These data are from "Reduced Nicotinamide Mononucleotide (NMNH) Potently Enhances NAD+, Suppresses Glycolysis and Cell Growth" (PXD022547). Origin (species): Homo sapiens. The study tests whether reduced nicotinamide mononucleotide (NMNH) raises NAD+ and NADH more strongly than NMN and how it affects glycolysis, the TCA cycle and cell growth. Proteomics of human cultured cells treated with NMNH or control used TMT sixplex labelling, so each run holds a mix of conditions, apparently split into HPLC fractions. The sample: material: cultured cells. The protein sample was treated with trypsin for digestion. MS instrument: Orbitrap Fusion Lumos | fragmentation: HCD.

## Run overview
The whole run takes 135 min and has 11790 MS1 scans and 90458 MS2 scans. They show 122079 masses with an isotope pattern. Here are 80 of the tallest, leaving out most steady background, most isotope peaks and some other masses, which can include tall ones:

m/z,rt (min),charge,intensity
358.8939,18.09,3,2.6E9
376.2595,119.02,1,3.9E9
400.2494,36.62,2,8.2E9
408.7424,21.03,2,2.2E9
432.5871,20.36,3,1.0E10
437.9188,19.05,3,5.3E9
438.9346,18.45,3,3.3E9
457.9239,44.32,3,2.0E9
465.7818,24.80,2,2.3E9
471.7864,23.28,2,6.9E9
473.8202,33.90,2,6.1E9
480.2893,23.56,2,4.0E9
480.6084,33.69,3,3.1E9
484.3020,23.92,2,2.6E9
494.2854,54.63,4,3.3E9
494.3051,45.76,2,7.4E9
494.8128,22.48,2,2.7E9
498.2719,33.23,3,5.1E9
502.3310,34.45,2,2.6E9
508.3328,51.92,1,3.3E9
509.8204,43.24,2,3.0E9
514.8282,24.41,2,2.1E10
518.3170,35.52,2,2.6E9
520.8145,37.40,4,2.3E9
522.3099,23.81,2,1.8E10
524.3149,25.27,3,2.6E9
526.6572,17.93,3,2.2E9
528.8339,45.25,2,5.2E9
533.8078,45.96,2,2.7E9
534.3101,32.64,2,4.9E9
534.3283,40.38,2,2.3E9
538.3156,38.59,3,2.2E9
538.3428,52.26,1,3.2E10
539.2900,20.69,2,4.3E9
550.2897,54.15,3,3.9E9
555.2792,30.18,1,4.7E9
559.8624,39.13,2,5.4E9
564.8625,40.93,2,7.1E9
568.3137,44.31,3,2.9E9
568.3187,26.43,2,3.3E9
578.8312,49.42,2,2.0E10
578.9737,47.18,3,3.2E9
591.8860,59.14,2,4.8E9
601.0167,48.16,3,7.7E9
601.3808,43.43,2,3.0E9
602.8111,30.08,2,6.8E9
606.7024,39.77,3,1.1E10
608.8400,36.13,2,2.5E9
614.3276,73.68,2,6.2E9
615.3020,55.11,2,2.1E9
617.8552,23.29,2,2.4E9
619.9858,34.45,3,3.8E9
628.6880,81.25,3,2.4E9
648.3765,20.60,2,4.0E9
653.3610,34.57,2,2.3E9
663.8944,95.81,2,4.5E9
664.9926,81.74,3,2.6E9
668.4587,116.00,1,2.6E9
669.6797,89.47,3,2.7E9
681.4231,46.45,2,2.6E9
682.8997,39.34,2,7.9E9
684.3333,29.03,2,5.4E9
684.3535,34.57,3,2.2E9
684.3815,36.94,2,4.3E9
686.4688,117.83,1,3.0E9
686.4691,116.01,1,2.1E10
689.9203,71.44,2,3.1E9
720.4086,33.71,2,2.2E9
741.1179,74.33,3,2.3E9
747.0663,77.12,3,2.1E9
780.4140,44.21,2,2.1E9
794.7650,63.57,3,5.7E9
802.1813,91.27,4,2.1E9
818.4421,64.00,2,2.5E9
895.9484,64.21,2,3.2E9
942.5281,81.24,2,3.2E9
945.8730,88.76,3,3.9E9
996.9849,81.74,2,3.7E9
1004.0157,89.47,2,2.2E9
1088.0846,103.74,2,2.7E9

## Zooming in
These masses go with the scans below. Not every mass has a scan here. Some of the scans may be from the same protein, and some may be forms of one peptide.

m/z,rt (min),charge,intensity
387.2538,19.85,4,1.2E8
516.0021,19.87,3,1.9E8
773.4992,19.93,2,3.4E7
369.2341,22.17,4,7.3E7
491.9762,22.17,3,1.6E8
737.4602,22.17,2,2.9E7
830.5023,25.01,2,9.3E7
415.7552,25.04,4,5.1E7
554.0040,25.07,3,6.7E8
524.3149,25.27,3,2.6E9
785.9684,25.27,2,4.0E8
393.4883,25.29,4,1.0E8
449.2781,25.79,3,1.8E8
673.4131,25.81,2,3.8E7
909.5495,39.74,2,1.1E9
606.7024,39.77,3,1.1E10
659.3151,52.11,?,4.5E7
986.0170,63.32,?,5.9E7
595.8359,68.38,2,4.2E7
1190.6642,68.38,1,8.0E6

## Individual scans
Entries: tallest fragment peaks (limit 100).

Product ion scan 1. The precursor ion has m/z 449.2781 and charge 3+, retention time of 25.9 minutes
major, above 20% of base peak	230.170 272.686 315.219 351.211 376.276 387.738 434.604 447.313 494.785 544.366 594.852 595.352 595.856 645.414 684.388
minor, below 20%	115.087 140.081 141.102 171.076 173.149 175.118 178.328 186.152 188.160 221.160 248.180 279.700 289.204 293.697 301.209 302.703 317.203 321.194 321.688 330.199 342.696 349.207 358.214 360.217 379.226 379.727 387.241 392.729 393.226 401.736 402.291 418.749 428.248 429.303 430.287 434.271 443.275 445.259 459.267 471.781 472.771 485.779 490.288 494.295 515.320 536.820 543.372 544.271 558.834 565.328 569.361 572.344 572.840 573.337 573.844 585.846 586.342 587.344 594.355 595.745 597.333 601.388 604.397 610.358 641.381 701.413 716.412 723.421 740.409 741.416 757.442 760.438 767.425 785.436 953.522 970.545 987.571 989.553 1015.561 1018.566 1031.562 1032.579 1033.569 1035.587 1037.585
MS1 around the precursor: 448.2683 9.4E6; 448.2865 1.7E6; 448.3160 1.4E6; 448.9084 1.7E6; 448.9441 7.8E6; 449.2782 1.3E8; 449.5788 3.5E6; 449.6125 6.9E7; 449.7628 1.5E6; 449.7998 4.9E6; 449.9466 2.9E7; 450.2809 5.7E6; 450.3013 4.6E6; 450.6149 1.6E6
Leading candidate: [+229.1629]-SIRDTPAK[+229.1629]
ID confidence: secure, 99%
Lower-ranked matches: none in contention
Peak annotations:
tag ion	230.170
y3^2+	272.686
a1	289.204
b3^2+	293.697
b1	317.203
b4-NH3^2+	342.696
b4^2+	351.211
y1	376.276
b5-H2O^2+	392.729
b5-NH3^2+	393.226
b5^2+	401.736
a2	402.291
y2-H2O	429.303
b2	430.287
p-H2O^3+	443.275
y2	447.313
b7^2+	485.779
y7^2+	515.320
y3	544.366
b3-NH3	569.361
y4	645.414
b4-NH3	684.388
b4	701.413
y5	760.438
b5-NH3	785.436
b7-NH3	953.522
b7	970.545

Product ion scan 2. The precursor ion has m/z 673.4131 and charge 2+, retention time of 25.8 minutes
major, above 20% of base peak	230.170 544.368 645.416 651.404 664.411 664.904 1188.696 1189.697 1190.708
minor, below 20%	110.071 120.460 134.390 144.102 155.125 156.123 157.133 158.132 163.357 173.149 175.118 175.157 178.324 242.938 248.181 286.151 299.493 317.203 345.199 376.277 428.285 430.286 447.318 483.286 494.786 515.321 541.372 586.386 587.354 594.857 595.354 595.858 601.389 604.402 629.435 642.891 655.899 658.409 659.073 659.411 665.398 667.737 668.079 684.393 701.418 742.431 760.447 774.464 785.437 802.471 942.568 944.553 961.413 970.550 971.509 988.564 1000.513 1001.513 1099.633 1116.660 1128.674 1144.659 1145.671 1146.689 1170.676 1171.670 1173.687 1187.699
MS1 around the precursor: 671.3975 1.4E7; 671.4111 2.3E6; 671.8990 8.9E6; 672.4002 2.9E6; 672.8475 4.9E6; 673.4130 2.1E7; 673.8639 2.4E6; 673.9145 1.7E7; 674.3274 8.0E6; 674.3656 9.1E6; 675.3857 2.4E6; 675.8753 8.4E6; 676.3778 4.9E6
The same neutral mass as scan 1, at another charge and at about the same time. Recurring here: scan 1's b4, b7, y1, y2, y3, y4, y5 and y7^2+.
Leading candidate: [+229.1629]-SIRDTPAK[+229.1629]
ID confidence: secure, 99%
Lower-ranked matches: none in contention
Peak annotations:
tag ion	230.170
b1	317.203
y1	376.277
b2	430.286
y2	447.318
y7^2+	515.321
y3	544.368
b3	586.386
y4	645.416
p-H2O^2+	664.411
p-NH3^2+	664.904
b4-NH3	684.393
b4	701.418
y5-H2O	742.431
y5	760.447
b5-NH3	785.437
b5	802.471
b7	970.550

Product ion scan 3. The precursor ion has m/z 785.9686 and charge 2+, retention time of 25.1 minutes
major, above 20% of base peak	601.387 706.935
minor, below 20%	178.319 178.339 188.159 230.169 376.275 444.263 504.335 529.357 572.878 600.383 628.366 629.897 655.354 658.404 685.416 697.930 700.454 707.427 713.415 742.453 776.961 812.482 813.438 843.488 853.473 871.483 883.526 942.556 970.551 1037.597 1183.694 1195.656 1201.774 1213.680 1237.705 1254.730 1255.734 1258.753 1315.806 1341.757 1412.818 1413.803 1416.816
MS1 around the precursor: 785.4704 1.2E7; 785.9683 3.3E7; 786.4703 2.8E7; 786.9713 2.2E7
Leading candidate: SAPGGGSK[+229.1629]VPQK[+229.1629]
ID confidence: secure, 99%
Lower-ranked matches: none in contention
Peak annotations:
tag ion	230.169
y1	376.275
y2	504.335
y6^2+	572.878
y3	601.387
y8^2+	629.897
y9^2+	658.404
y10-H2O^2+	697.930
y4	700.454
y10^2+	706.935
internal PGGGSK[+229.1629]	713.415
y11^2+	742.453
p-H2O^2+	776.961
a8	843.488
b8-H2O	853.473
b8	871.483
a9	942.556
b9	970.551
b11	1195.656
y7	1201.774
y9	1315.806

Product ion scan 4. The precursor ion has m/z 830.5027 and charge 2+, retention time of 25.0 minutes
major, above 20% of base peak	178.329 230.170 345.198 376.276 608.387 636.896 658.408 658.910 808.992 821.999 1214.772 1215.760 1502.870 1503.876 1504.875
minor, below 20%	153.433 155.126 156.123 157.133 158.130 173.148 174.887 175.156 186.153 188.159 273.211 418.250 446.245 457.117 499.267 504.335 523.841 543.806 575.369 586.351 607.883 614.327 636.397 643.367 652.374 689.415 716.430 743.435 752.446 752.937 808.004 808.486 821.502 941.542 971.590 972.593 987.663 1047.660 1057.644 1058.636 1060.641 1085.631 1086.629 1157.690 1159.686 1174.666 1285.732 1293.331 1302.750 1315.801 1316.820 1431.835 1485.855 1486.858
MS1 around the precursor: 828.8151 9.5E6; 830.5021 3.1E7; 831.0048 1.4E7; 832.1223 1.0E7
Leading candidate: [+229.1629]-DTPAK[+229.1629]NAQK[+229.1629]
ID confidence: secure, 99%
Lower-ranked matches: none in contention
Peak annotations:
tag ion	230.170
b1	345.198
y1	376.276
a2	418.250
b2	446.245
y2	504.335
y5^2+	523.841
y3	575.369
y7^2+	607.883
b4	614.327
y8^2+	658.408
y4	689.415
p-H2O^2+	821.502
p-NH3^2+	821.999
b5	971.590
b5 iso1	972.593
a6	1057.644
b6	1085.631
y7	1214.772
y8	1315.801

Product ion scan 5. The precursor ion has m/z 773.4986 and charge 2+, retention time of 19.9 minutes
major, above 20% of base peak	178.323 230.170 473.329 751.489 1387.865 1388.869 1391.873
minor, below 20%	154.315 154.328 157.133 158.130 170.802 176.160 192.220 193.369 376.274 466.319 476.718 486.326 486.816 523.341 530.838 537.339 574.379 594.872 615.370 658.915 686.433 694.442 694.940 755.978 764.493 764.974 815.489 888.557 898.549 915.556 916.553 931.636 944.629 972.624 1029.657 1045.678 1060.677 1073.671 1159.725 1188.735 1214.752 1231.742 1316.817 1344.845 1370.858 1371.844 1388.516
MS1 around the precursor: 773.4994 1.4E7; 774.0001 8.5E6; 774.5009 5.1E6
Leading candidate: [+229.1629]-KQEK[+229.1629]TPK[+229.1629]
ID confidence: uncertain, 50%
Lower-ranked matches: K[+229.1629]QEK[+229.1629]TPK[+229.1629] - outside chance, 35%
Peak annotations (first sequence):
tag ion	230.170
y1	376.274
y4^2+	466.319
y2	473.329
b2	486.326
b4^2+	486.816
y5^2+	530.838
b5^2+	537.339
y3	574.379
y6^2+	594.872
b3	615.370
p-H2O^2+	764.493
y4	931.636
a4	944.629
b4	972.624
a5	1045.678
y5	1060.677
b5	1073.671
y6	1188.735

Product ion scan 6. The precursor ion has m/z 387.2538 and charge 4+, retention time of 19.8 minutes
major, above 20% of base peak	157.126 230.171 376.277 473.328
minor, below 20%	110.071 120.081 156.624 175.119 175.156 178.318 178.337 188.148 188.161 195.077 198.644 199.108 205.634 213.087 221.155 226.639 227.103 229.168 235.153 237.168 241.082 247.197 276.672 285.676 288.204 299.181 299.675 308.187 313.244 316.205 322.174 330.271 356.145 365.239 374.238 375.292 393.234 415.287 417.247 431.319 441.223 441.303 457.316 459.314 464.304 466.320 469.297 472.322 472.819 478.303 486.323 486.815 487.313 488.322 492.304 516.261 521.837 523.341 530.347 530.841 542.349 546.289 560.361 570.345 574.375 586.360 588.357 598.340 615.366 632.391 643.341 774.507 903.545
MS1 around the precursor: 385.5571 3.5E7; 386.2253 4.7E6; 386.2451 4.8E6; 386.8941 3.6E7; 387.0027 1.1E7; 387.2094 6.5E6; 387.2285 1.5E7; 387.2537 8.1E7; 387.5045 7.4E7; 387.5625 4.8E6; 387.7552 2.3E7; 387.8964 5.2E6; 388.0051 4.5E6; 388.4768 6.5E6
Leading candidate: K[+229.1629]QEK[+229.1629]TPK[+229.1629]
ID confidence: probable, 85%
Lower-ranked matches: none in contention
Peak annotations:
tag ion	230.171
b2-NH3^2+	235.153
y2^2+	237.168
b3-H2O^2+	299.181
b3-NH3^2+	299.675
b3^2+	308.187
a1	330.271
y1	376.277
y4-H2O^2+	457.316
y4^2+	466.320
b2-NH3	469.297
y2	473.328
b4-NH3^2+	478.303
b2	486.323
b4^2+	486.815
y5-H2O^2+	521.837
y5^2+	530.841
internal EK[+229.1629]T-H2O	570.345
y3	574.375
y6-NH3^2+	586.360
internal EK[+229.1629]T	588.357
b3-NH3	598.340
b3	615.366

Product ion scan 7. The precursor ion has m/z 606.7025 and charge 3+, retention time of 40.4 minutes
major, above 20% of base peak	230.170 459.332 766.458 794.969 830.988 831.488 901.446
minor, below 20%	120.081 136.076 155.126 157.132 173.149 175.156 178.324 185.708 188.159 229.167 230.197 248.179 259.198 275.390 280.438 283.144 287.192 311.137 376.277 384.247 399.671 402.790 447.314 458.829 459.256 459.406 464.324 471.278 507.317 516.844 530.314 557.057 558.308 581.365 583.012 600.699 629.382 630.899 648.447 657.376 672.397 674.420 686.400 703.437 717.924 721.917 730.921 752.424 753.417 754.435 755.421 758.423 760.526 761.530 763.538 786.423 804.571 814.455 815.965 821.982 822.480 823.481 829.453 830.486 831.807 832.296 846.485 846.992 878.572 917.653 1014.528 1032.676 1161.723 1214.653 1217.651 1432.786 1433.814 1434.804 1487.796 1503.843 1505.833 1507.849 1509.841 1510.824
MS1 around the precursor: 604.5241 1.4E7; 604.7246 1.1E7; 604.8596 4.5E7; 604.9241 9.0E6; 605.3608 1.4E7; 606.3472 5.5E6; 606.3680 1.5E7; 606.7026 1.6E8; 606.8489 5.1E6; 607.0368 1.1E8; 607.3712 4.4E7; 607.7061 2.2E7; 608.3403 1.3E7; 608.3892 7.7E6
Leading candidate: [+229.1629]-GPSSVEDIK[+229.1629]AK[+229.1629]
ID confidence: secure, 99%
Lower-ranked matches: none in contention
Peak annotations:
tag ion	230.170
a1	259.198
b1	287.192
y1	376.277
b2	384.247
y3^2+	402.790
y2	447.314
y4^2+	459.332
b3	471.278
y5^2+	516.844
a4	530.314
b4	558.308
y6^2+	581.365
p-H2O^3+	600.699
a5	629.382
y7^2+	630.899
b5	657.376
y8^2+	674.420
b9^2+	686.400
y9^2+	717.924
b10^2+	721.917
a6	758.423
y10^2+	766.458
b6	786.423
y3	804.571
b7	901.446
y4	917.653
b8	1014.528
y5	1032.676
y6	1161.723

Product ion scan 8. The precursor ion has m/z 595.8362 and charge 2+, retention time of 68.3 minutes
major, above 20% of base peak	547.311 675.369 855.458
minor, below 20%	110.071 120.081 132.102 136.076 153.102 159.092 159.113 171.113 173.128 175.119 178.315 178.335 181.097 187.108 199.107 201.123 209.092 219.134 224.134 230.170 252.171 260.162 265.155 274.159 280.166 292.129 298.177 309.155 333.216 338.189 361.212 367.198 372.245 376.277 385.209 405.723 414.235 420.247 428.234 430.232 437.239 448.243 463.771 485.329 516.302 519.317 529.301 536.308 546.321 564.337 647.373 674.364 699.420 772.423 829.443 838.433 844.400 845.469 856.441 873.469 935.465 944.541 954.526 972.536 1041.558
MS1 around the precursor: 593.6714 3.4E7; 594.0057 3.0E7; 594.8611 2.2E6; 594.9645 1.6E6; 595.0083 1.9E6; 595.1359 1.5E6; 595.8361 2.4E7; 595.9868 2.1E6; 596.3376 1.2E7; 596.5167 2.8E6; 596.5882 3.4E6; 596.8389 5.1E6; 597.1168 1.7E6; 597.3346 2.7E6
Leading candidate: [+229.1629]-MSVQPTVSL
ID confidence: secure, 99%
Lower-ranked matches: none in contention
Peak annotations:
y1	132.102
internal SV-CO	159.113
internal PT-CO	171.113
internal PT-H2O	181.097
internal SV	187.108
internal PT	199.107
y2-H2O	201.123
y2	219.134
tag ion	230.170
internal PTV-H2O	280.166
internal PTV	298.177
a1	333.216
b1	361.212
internal PTVS	385.209
a2	420.247
b2-H2O	430.232
b2	448.243
y5	516.302
a3	519.317
b3-H2O	529.301
b3	547.311
a4	647.373
b4	675.369
b5	772.423
b6-H2O	855.458
b6-NH3	856.441
b6	873.469
a7	944.541
b7-H2O	954.526
b7	972.536
b8-H2O	1041.558

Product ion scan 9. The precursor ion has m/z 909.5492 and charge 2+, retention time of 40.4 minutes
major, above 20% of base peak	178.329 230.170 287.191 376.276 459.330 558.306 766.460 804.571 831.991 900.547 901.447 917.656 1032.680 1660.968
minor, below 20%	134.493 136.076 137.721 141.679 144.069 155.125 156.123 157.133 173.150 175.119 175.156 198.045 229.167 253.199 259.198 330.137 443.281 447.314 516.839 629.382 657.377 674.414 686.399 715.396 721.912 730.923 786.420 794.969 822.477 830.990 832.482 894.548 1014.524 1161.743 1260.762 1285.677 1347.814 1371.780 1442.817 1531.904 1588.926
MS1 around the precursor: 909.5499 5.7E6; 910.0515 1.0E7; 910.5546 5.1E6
The same neutral mass as scan 7, in a different charge state and at about the same time. Shared peaks include that scan's y2, y3, y4, y5, y5^2+, y6, y8^2+ and y10^2+.
Leading candidate: [+229.1629]-GPSSVEDIK[+229.1629]AK[+229.1629]
ID confidence: secure, 99%
Lower-ranked matches: none in contention
Peak annotations:
tag ion	230.170
a1	259.198
b1	287.191
y1	376.276
a3	443.281
y2	447.314
y5^2+	516.839
b4	558.306
a5	629.382
b5	657.377
y8^2+	674.414
b9^2+	686.399
b10^2+	721.912
y10^2+	766.460
b6	786.420
y3	804.571
p-H2O^2+	900.547
b7	901.447
y4	917.656
b8	1014.524
y5	1032.680
y6	1161.743
y8	1347.814
b9	1371.780
b10	1442.817
y10	1531.904

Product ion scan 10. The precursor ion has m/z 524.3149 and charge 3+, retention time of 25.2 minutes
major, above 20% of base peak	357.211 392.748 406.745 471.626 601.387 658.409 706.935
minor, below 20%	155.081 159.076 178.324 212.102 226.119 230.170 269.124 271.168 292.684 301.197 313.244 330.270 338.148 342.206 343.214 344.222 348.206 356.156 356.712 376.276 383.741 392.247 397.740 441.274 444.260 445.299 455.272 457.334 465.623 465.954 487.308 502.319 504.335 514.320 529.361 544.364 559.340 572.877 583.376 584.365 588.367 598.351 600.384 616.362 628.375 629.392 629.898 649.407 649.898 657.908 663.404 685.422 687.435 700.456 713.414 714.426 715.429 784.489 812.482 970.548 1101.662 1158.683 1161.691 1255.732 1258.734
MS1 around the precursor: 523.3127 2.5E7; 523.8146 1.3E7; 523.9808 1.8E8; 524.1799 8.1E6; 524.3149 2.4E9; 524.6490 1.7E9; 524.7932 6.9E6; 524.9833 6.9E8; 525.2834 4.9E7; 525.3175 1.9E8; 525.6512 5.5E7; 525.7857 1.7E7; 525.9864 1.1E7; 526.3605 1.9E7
Same neutral mass as scan 3, at another charge and at about the same time. Shared peaks include that scan's y1, y2, y3, y4, y6^2+, y8^2+, y9^2+ and y10^2+.
Leading candidate: SAPGGGSK[+229.1629]VPQK[+229.1629]
ID confidence: secure, 99%
Lower-ranked matches: none in contention
Peak annotations:
internal PG	155.081
b2	159.076
internal PGG	212.102
internal PQ	226.119
tag ion	230.170
internal PGGG	269.124
y3-NH3^2+	292.684
y3^2+	301.197
internal PGGGS	356.156
y1	376.276
internal SK[+229.1629]	445.299
internal K[+229.1629]V	457.334
y10^3+	471.626
y2-NH3	487.308
internal GSK[+229.1629]	502.319
y2	504.335
y5^2+	529.361
internal SK[+229.1629]V	544.364
internal GGSK[+229.1629]	559.340
y6^2+	572.877
y3-H2O	583.376
y3-NH3	584.365
y3	601.387
y8^2+	629.898
y9-H2O^2+	649.407
y9-NH3^2+	649.898
y9^2+	658.409
y4	700.456
y10^2+	706.935
internal PGGGSK[+229.1629]	713.414
b9	970.548

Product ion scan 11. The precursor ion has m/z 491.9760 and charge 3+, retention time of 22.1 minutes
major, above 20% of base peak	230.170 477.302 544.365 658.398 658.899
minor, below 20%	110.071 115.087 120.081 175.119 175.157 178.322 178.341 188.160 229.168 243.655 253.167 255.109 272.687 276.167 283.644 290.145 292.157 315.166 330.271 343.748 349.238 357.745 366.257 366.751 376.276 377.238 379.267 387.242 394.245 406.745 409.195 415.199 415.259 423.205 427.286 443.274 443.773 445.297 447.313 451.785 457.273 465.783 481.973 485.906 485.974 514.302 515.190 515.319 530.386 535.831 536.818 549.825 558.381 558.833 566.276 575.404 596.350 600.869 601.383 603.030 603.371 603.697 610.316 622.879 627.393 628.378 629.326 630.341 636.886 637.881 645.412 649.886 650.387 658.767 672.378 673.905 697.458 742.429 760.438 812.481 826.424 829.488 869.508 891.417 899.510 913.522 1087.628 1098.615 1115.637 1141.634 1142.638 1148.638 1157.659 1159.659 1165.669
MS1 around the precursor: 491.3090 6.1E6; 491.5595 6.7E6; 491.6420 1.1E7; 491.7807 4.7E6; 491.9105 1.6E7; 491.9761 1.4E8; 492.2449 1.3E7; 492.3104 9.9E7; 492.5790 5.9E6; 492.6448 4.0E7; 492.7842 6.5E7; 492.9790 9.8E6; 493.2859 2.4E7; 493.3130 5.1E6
Compared with scan 1, this peptide measures about 128.09 Da heavier. Recurring here: that scan's y1, y2, y3, y3^2+, y4, y5 and y7^2+. Moved by the same mass, divided by the ion's charge: that scan's b1 to 445.297 (b2 here), b2 to 558.381 (b3 here), b3^2+ to 357.745 (b4^2+ here), b4^2+ to 415.259 (b5^2+ here), b5^2+ to 465.783 (b6^2+ here).
Leading candidate: [+229.1629]-KSIRDTPAK[+229.1629]
ID confidence: probable, 95%
Lower-ranked matches: none in contention
Peak annotations:
tag ion	230.170
y3^2+	272.687
a1	330.271
b4^2+	357.745
y1	376.276
b5-NH3^2+	406.745
b5^2+	415.259
b2-H2O	427.286
b2	445.297
y2	447.313
b6-NH3^2+	457.273
b6^2+	465.783
p-H2O^3+	485.974
y7^2+	515.319
a3	530.386
y3	544.365
b8^2+	549.825
b3	558.381
y8^2+	558.833
y4	645.412
b4-NH3	697.458
y5-H2O	742.429
y5	760.438
b5-NH3	812.481
y6-NH3	899.510

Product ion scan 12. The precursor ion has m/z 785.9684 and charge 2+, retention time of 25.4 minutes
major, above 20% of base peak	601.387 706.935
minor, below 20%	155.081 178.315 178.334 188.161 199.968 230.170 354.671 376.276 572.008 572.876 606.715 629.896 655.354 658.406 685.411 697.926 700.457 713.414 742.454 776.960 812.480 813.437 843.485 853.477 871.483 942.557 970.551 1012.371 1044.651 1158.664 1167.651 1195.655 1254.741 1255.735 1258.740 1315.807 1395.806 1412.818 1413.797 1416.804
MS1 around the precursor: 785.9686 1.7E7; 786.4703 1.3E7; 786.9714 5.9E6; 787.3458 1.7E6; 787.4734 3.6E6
Same precursor as scan 3 and at about the same time. Recurring here: scan 3's y3, y4, y6^2+, y8^2+, y9, y9^2+, y10^2+ and y11^2+.
Leading candidate: SAPGGGSK[+229.1629]VPQK[+229.1629]
ID confidence: secure, 99%
Lower-ranked matches: none in contention
Peak annotations:
internal PG	155.081
tag ion	230.170
y1	376.276
y6^2+	572.876
y3	601.387
y8^2+	629.896
y9^2+	658.406
y10-H2O^2+	697.926
y4	700.457
y10^2+	706.935
internal PGGGSK[+229.1629]	713.414
y11^2+	742.454
p-H2O^2+	776.960
a8	843.485
b8-H2O	853.477
b8	871.483
a9	942.557
b9	970.551
b11	1195.655
y9	1315.807

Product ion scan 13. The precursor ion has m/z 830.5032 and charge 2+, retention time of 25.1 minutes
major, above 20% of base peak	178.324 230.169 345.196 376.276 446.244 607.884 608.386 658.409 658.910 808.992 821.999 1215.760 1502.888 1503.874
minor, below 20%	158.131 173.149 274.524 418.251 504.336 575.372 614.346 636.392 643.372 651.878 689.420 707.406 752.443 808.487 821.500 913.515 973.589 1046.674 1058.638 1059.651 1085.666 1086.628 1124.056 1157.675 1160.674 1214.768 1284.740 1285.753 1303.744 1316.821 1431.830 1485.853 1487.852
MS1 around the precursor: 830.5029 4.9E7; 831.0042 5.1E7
The same precursor as scan 4 and at about the same time. The peaks in common include scan 4's b2, y1, y2, y3, y4, y7, y7^2+ and y8^2+.
Leading candidate: [+229.1629]-DTPAK[+229.1629]NAQK[+229.1629]
ID confidence: secure, 99%
Lower-ranked matches: none in contention
Peak annotations:
tag ion	230.169
b1	345.196
y1	376.276
a2	418.251
b2	446.244
y2	504.336
y3	575.372
y7^2+	607.884
y7^2+ iso1	608.386
y8^2+	658.409
y4	689.420
p-H2O^2+	821.500
p-NH3^2+	821.999
y5	1046.674
y7	1214.768
b8	1284.740
b8 iso1	1285.753

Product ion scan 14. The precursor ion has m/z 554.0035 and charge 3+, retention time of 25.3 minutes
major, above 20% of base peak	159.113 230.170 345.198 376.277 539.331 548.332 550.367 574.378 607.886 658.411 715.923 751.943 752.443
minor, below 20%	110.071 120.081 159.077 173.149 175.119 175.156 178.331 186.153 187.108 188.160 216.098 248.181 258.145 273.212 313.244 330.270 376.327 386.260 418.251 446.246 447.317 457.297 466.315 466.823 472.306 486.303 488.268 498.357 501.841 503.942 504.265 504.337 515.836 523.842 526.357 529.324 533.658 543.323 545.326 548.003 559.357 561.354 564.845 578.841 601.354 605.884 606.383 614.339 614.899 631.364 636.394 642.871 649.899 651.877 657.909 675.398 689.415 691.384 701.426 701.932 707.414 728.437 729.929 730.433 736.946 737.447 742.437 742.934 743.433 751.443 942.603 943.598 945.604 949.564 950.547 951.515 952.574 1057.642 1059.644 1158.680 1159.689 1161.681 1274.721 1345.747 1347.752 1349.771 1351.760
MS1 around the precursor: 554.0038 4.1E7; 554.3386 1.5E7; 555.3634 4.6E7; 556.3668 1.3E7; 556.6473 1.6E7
Same neutral mass as scan 4, at another charge and at about the same time. Shared peaks include scan 4's b2, b4, y1, y2, y4, y5^2+, y7^2+ and y8^2+.
Leading candidate: [+229.1629]-DTPAK[+229.1629]NAQK[+229.1629]
ID confidence: secure, 99%
Lower-ranked matches: none in contention
Peak annotations:
tag ion	230.170
b1	345.198
y1	376.277
a2	418.251
b2	446.246
b5^2+	486.303
y2	504.337
y5^2+	523.842
internal PAK[+229.1629]	526.357
b6^2+	543.323
p-H2O^3+	548.003
p-NH3^3+	548.332
y6^2+	559.357
b7^2+	578.841
y7^2+	607.886
b4	614.339
b8^2+	642.871
y8-NH3^2+	649.899
y8^2+	658.411
y4	689.415

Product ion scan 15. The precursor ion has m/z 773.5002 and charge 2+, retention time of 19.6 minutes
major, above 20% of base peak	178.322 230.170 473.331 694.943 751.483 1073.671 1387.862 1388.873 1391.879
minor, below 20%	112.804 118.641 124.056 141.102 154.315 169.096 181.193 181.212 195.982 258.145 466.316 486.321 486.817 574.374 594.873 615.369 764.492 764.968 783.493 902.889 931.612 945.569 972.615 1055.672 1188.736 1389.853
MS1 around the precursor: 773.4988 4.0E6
Leading candidate: [+229.1629]-KQEK[+229.1629]TPK[+229.1629]
ID confidence: uncertain, 50%
Lower-ranked matches: K[+229.1629]QEK[+229.1629]TPK[+229.1629] - outside chance, 20%
Peak annotations (first sequence):
tag ion	230.170
y4^2+	466.316
y2	473.331
b2	486.321
b4^2+	486.817
y3	574.374
y6^2+	594.873
b3	615.369
p-H2O^2+	764.492
b4	972.615
b5-H2O	1055.672
b5	1073.671
y6	1188.736

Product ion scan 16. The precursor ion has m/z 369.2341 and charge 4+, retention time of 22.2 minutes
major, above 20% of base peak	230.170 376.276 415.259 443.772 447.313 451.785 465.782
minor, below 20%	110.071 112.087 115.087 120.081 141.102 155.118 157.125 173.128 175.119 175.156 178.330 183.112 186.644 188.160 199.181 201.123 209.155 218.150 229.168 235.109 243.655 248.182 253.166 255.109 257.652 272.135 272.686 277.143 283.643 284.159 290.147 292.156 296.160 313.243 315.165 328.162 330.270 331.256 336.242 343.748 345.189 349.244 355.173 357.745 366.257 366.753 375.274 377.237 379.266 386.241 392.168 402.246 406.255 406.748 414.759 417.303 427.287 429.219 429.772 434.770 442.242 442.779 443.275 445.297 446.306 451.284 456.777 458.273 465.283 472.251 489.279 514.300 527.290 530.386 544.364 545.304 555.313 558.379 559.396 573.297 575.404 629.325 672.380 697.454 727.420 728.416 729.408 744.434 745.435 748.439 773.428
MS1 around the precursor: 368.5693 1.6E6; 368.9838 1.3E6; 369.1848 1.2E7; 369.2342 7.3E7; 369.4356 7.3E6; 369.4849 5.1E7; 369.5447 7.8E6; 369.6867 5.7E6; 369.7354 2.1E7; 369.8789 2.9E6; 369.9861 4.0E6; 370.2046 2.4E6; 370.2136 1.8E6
Same neutral mass as scan 11, at another charge and at about the same time. A modification may sit on another residue here, which would move the fragments between the two sites. Shared peaks include scan 11's b3, b4^2+, b5^2+, b6^2+, y1, y2, y3 and y3^2+.
Leading candidate: K[+229.1629]SIRDTPAK[+229.1629]
ID confidence: uncertain, 50%
Lower-ranked matches: [+229.1629]-KSIRDTPAK[+229.1629] - uncertain, 40%
Peak annotations (first sequence):
imm(R-NH3)	112.087
tag ion	230.170
y3^2+	272.686
a1	330.270
b4^2+	357.745
y1	376.276
b5-H2O^2+	406.255
b5-NH3^2+	406.748
b5^2+	415.259
a2	417.303
b2-H2O	427.287
b2	445.297
y2	447.313
b6-H2O^2+	456.777
b6^2+	465.782
internal SIRD	472.251
a3	530.386
y3	544.364
b3	558.379
b4-NH3	697.454

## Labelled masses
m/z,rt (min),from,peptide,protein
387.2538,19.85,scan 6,K[+229.1629]QEK[+229.1629]TPK[+229.1629],NPM1 (or a close relative)
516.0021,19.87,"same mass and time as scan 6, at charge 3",K[+229.1629]QEK[+229.1629]TPK[+229.1629],NPM1 (or a close relative)
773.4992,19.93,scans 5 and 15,[+229.1629]-KQEK[+229.1629]TPK[+229.1629] (site uncertain),NPM1 (or a close relative)
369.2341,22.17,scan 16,K[+229.1629]SIRDTPAK[+229.1629] (site uncertain),NPM1
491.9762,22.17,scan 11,[+229.1629]-KSIRDTPAK[+229.1629],NPM1
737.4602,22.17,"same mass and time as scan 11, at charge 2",[+229.1629]-KSIRDTPAK[+229.1629],NPM1
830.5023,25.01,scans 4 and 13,[+229.1629]-DTPAK[+229.1629]NAQK[+229.1629],NPM1
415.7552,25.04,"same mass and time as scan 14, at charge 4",[+229.1629]-DTPAK[+229.1629]NAQK[+229.1629],NPM1
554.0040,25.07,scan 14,[+229.1629]-DTPAK[+229.1629]NAQK[+229.1629],NPM1
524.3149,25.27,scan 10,SAPGGGSK[+229.1629]VPQK[+229.1629],NPM1
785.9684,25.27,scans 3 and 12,SAPGGGSK[+229.1629]VPQK[+229.1629],NPM1
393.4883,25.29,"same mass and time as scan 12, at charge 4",SAPGGGSK[+229.1629]VPQK[+229.1629],NPM1
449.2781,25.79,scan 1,[+229.1629]-SIRDTPAK[+229.1629],NPM1
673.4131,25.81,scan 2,[+229.1629]-SIRDTPAK[+229.1629],NPM1
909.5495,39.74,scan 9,[+229.1629]-GPSSVEDIK[+229.1629]AK[+229.1629],NPM1
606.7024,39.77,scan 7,[+229.1629]-GPSSVEDIK[+229.1629]AK[+229.1629],NPM1
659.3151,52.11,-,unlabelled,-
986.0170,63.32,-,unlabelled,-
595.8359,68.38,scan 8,[+229.1629]-MSVQPTVSL,NPM1
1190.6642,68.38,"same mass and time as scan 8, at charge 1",[+229.1629]-MSVQPTVSL,NPM1

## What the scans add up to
- Scans 1, 2, 3, 4, 5, 6, 7, 8, 9, 10, 11, 12, 13, 14 and 16: 7 peptides of Nucleophosmin (NPM1, P06748). These scans cover residues 81-89, 143-154, 194-206, 230-236 and 240-250 of its 294 residues. 1 of the peptides could also come from a close relative. Scan 15 may belong here too.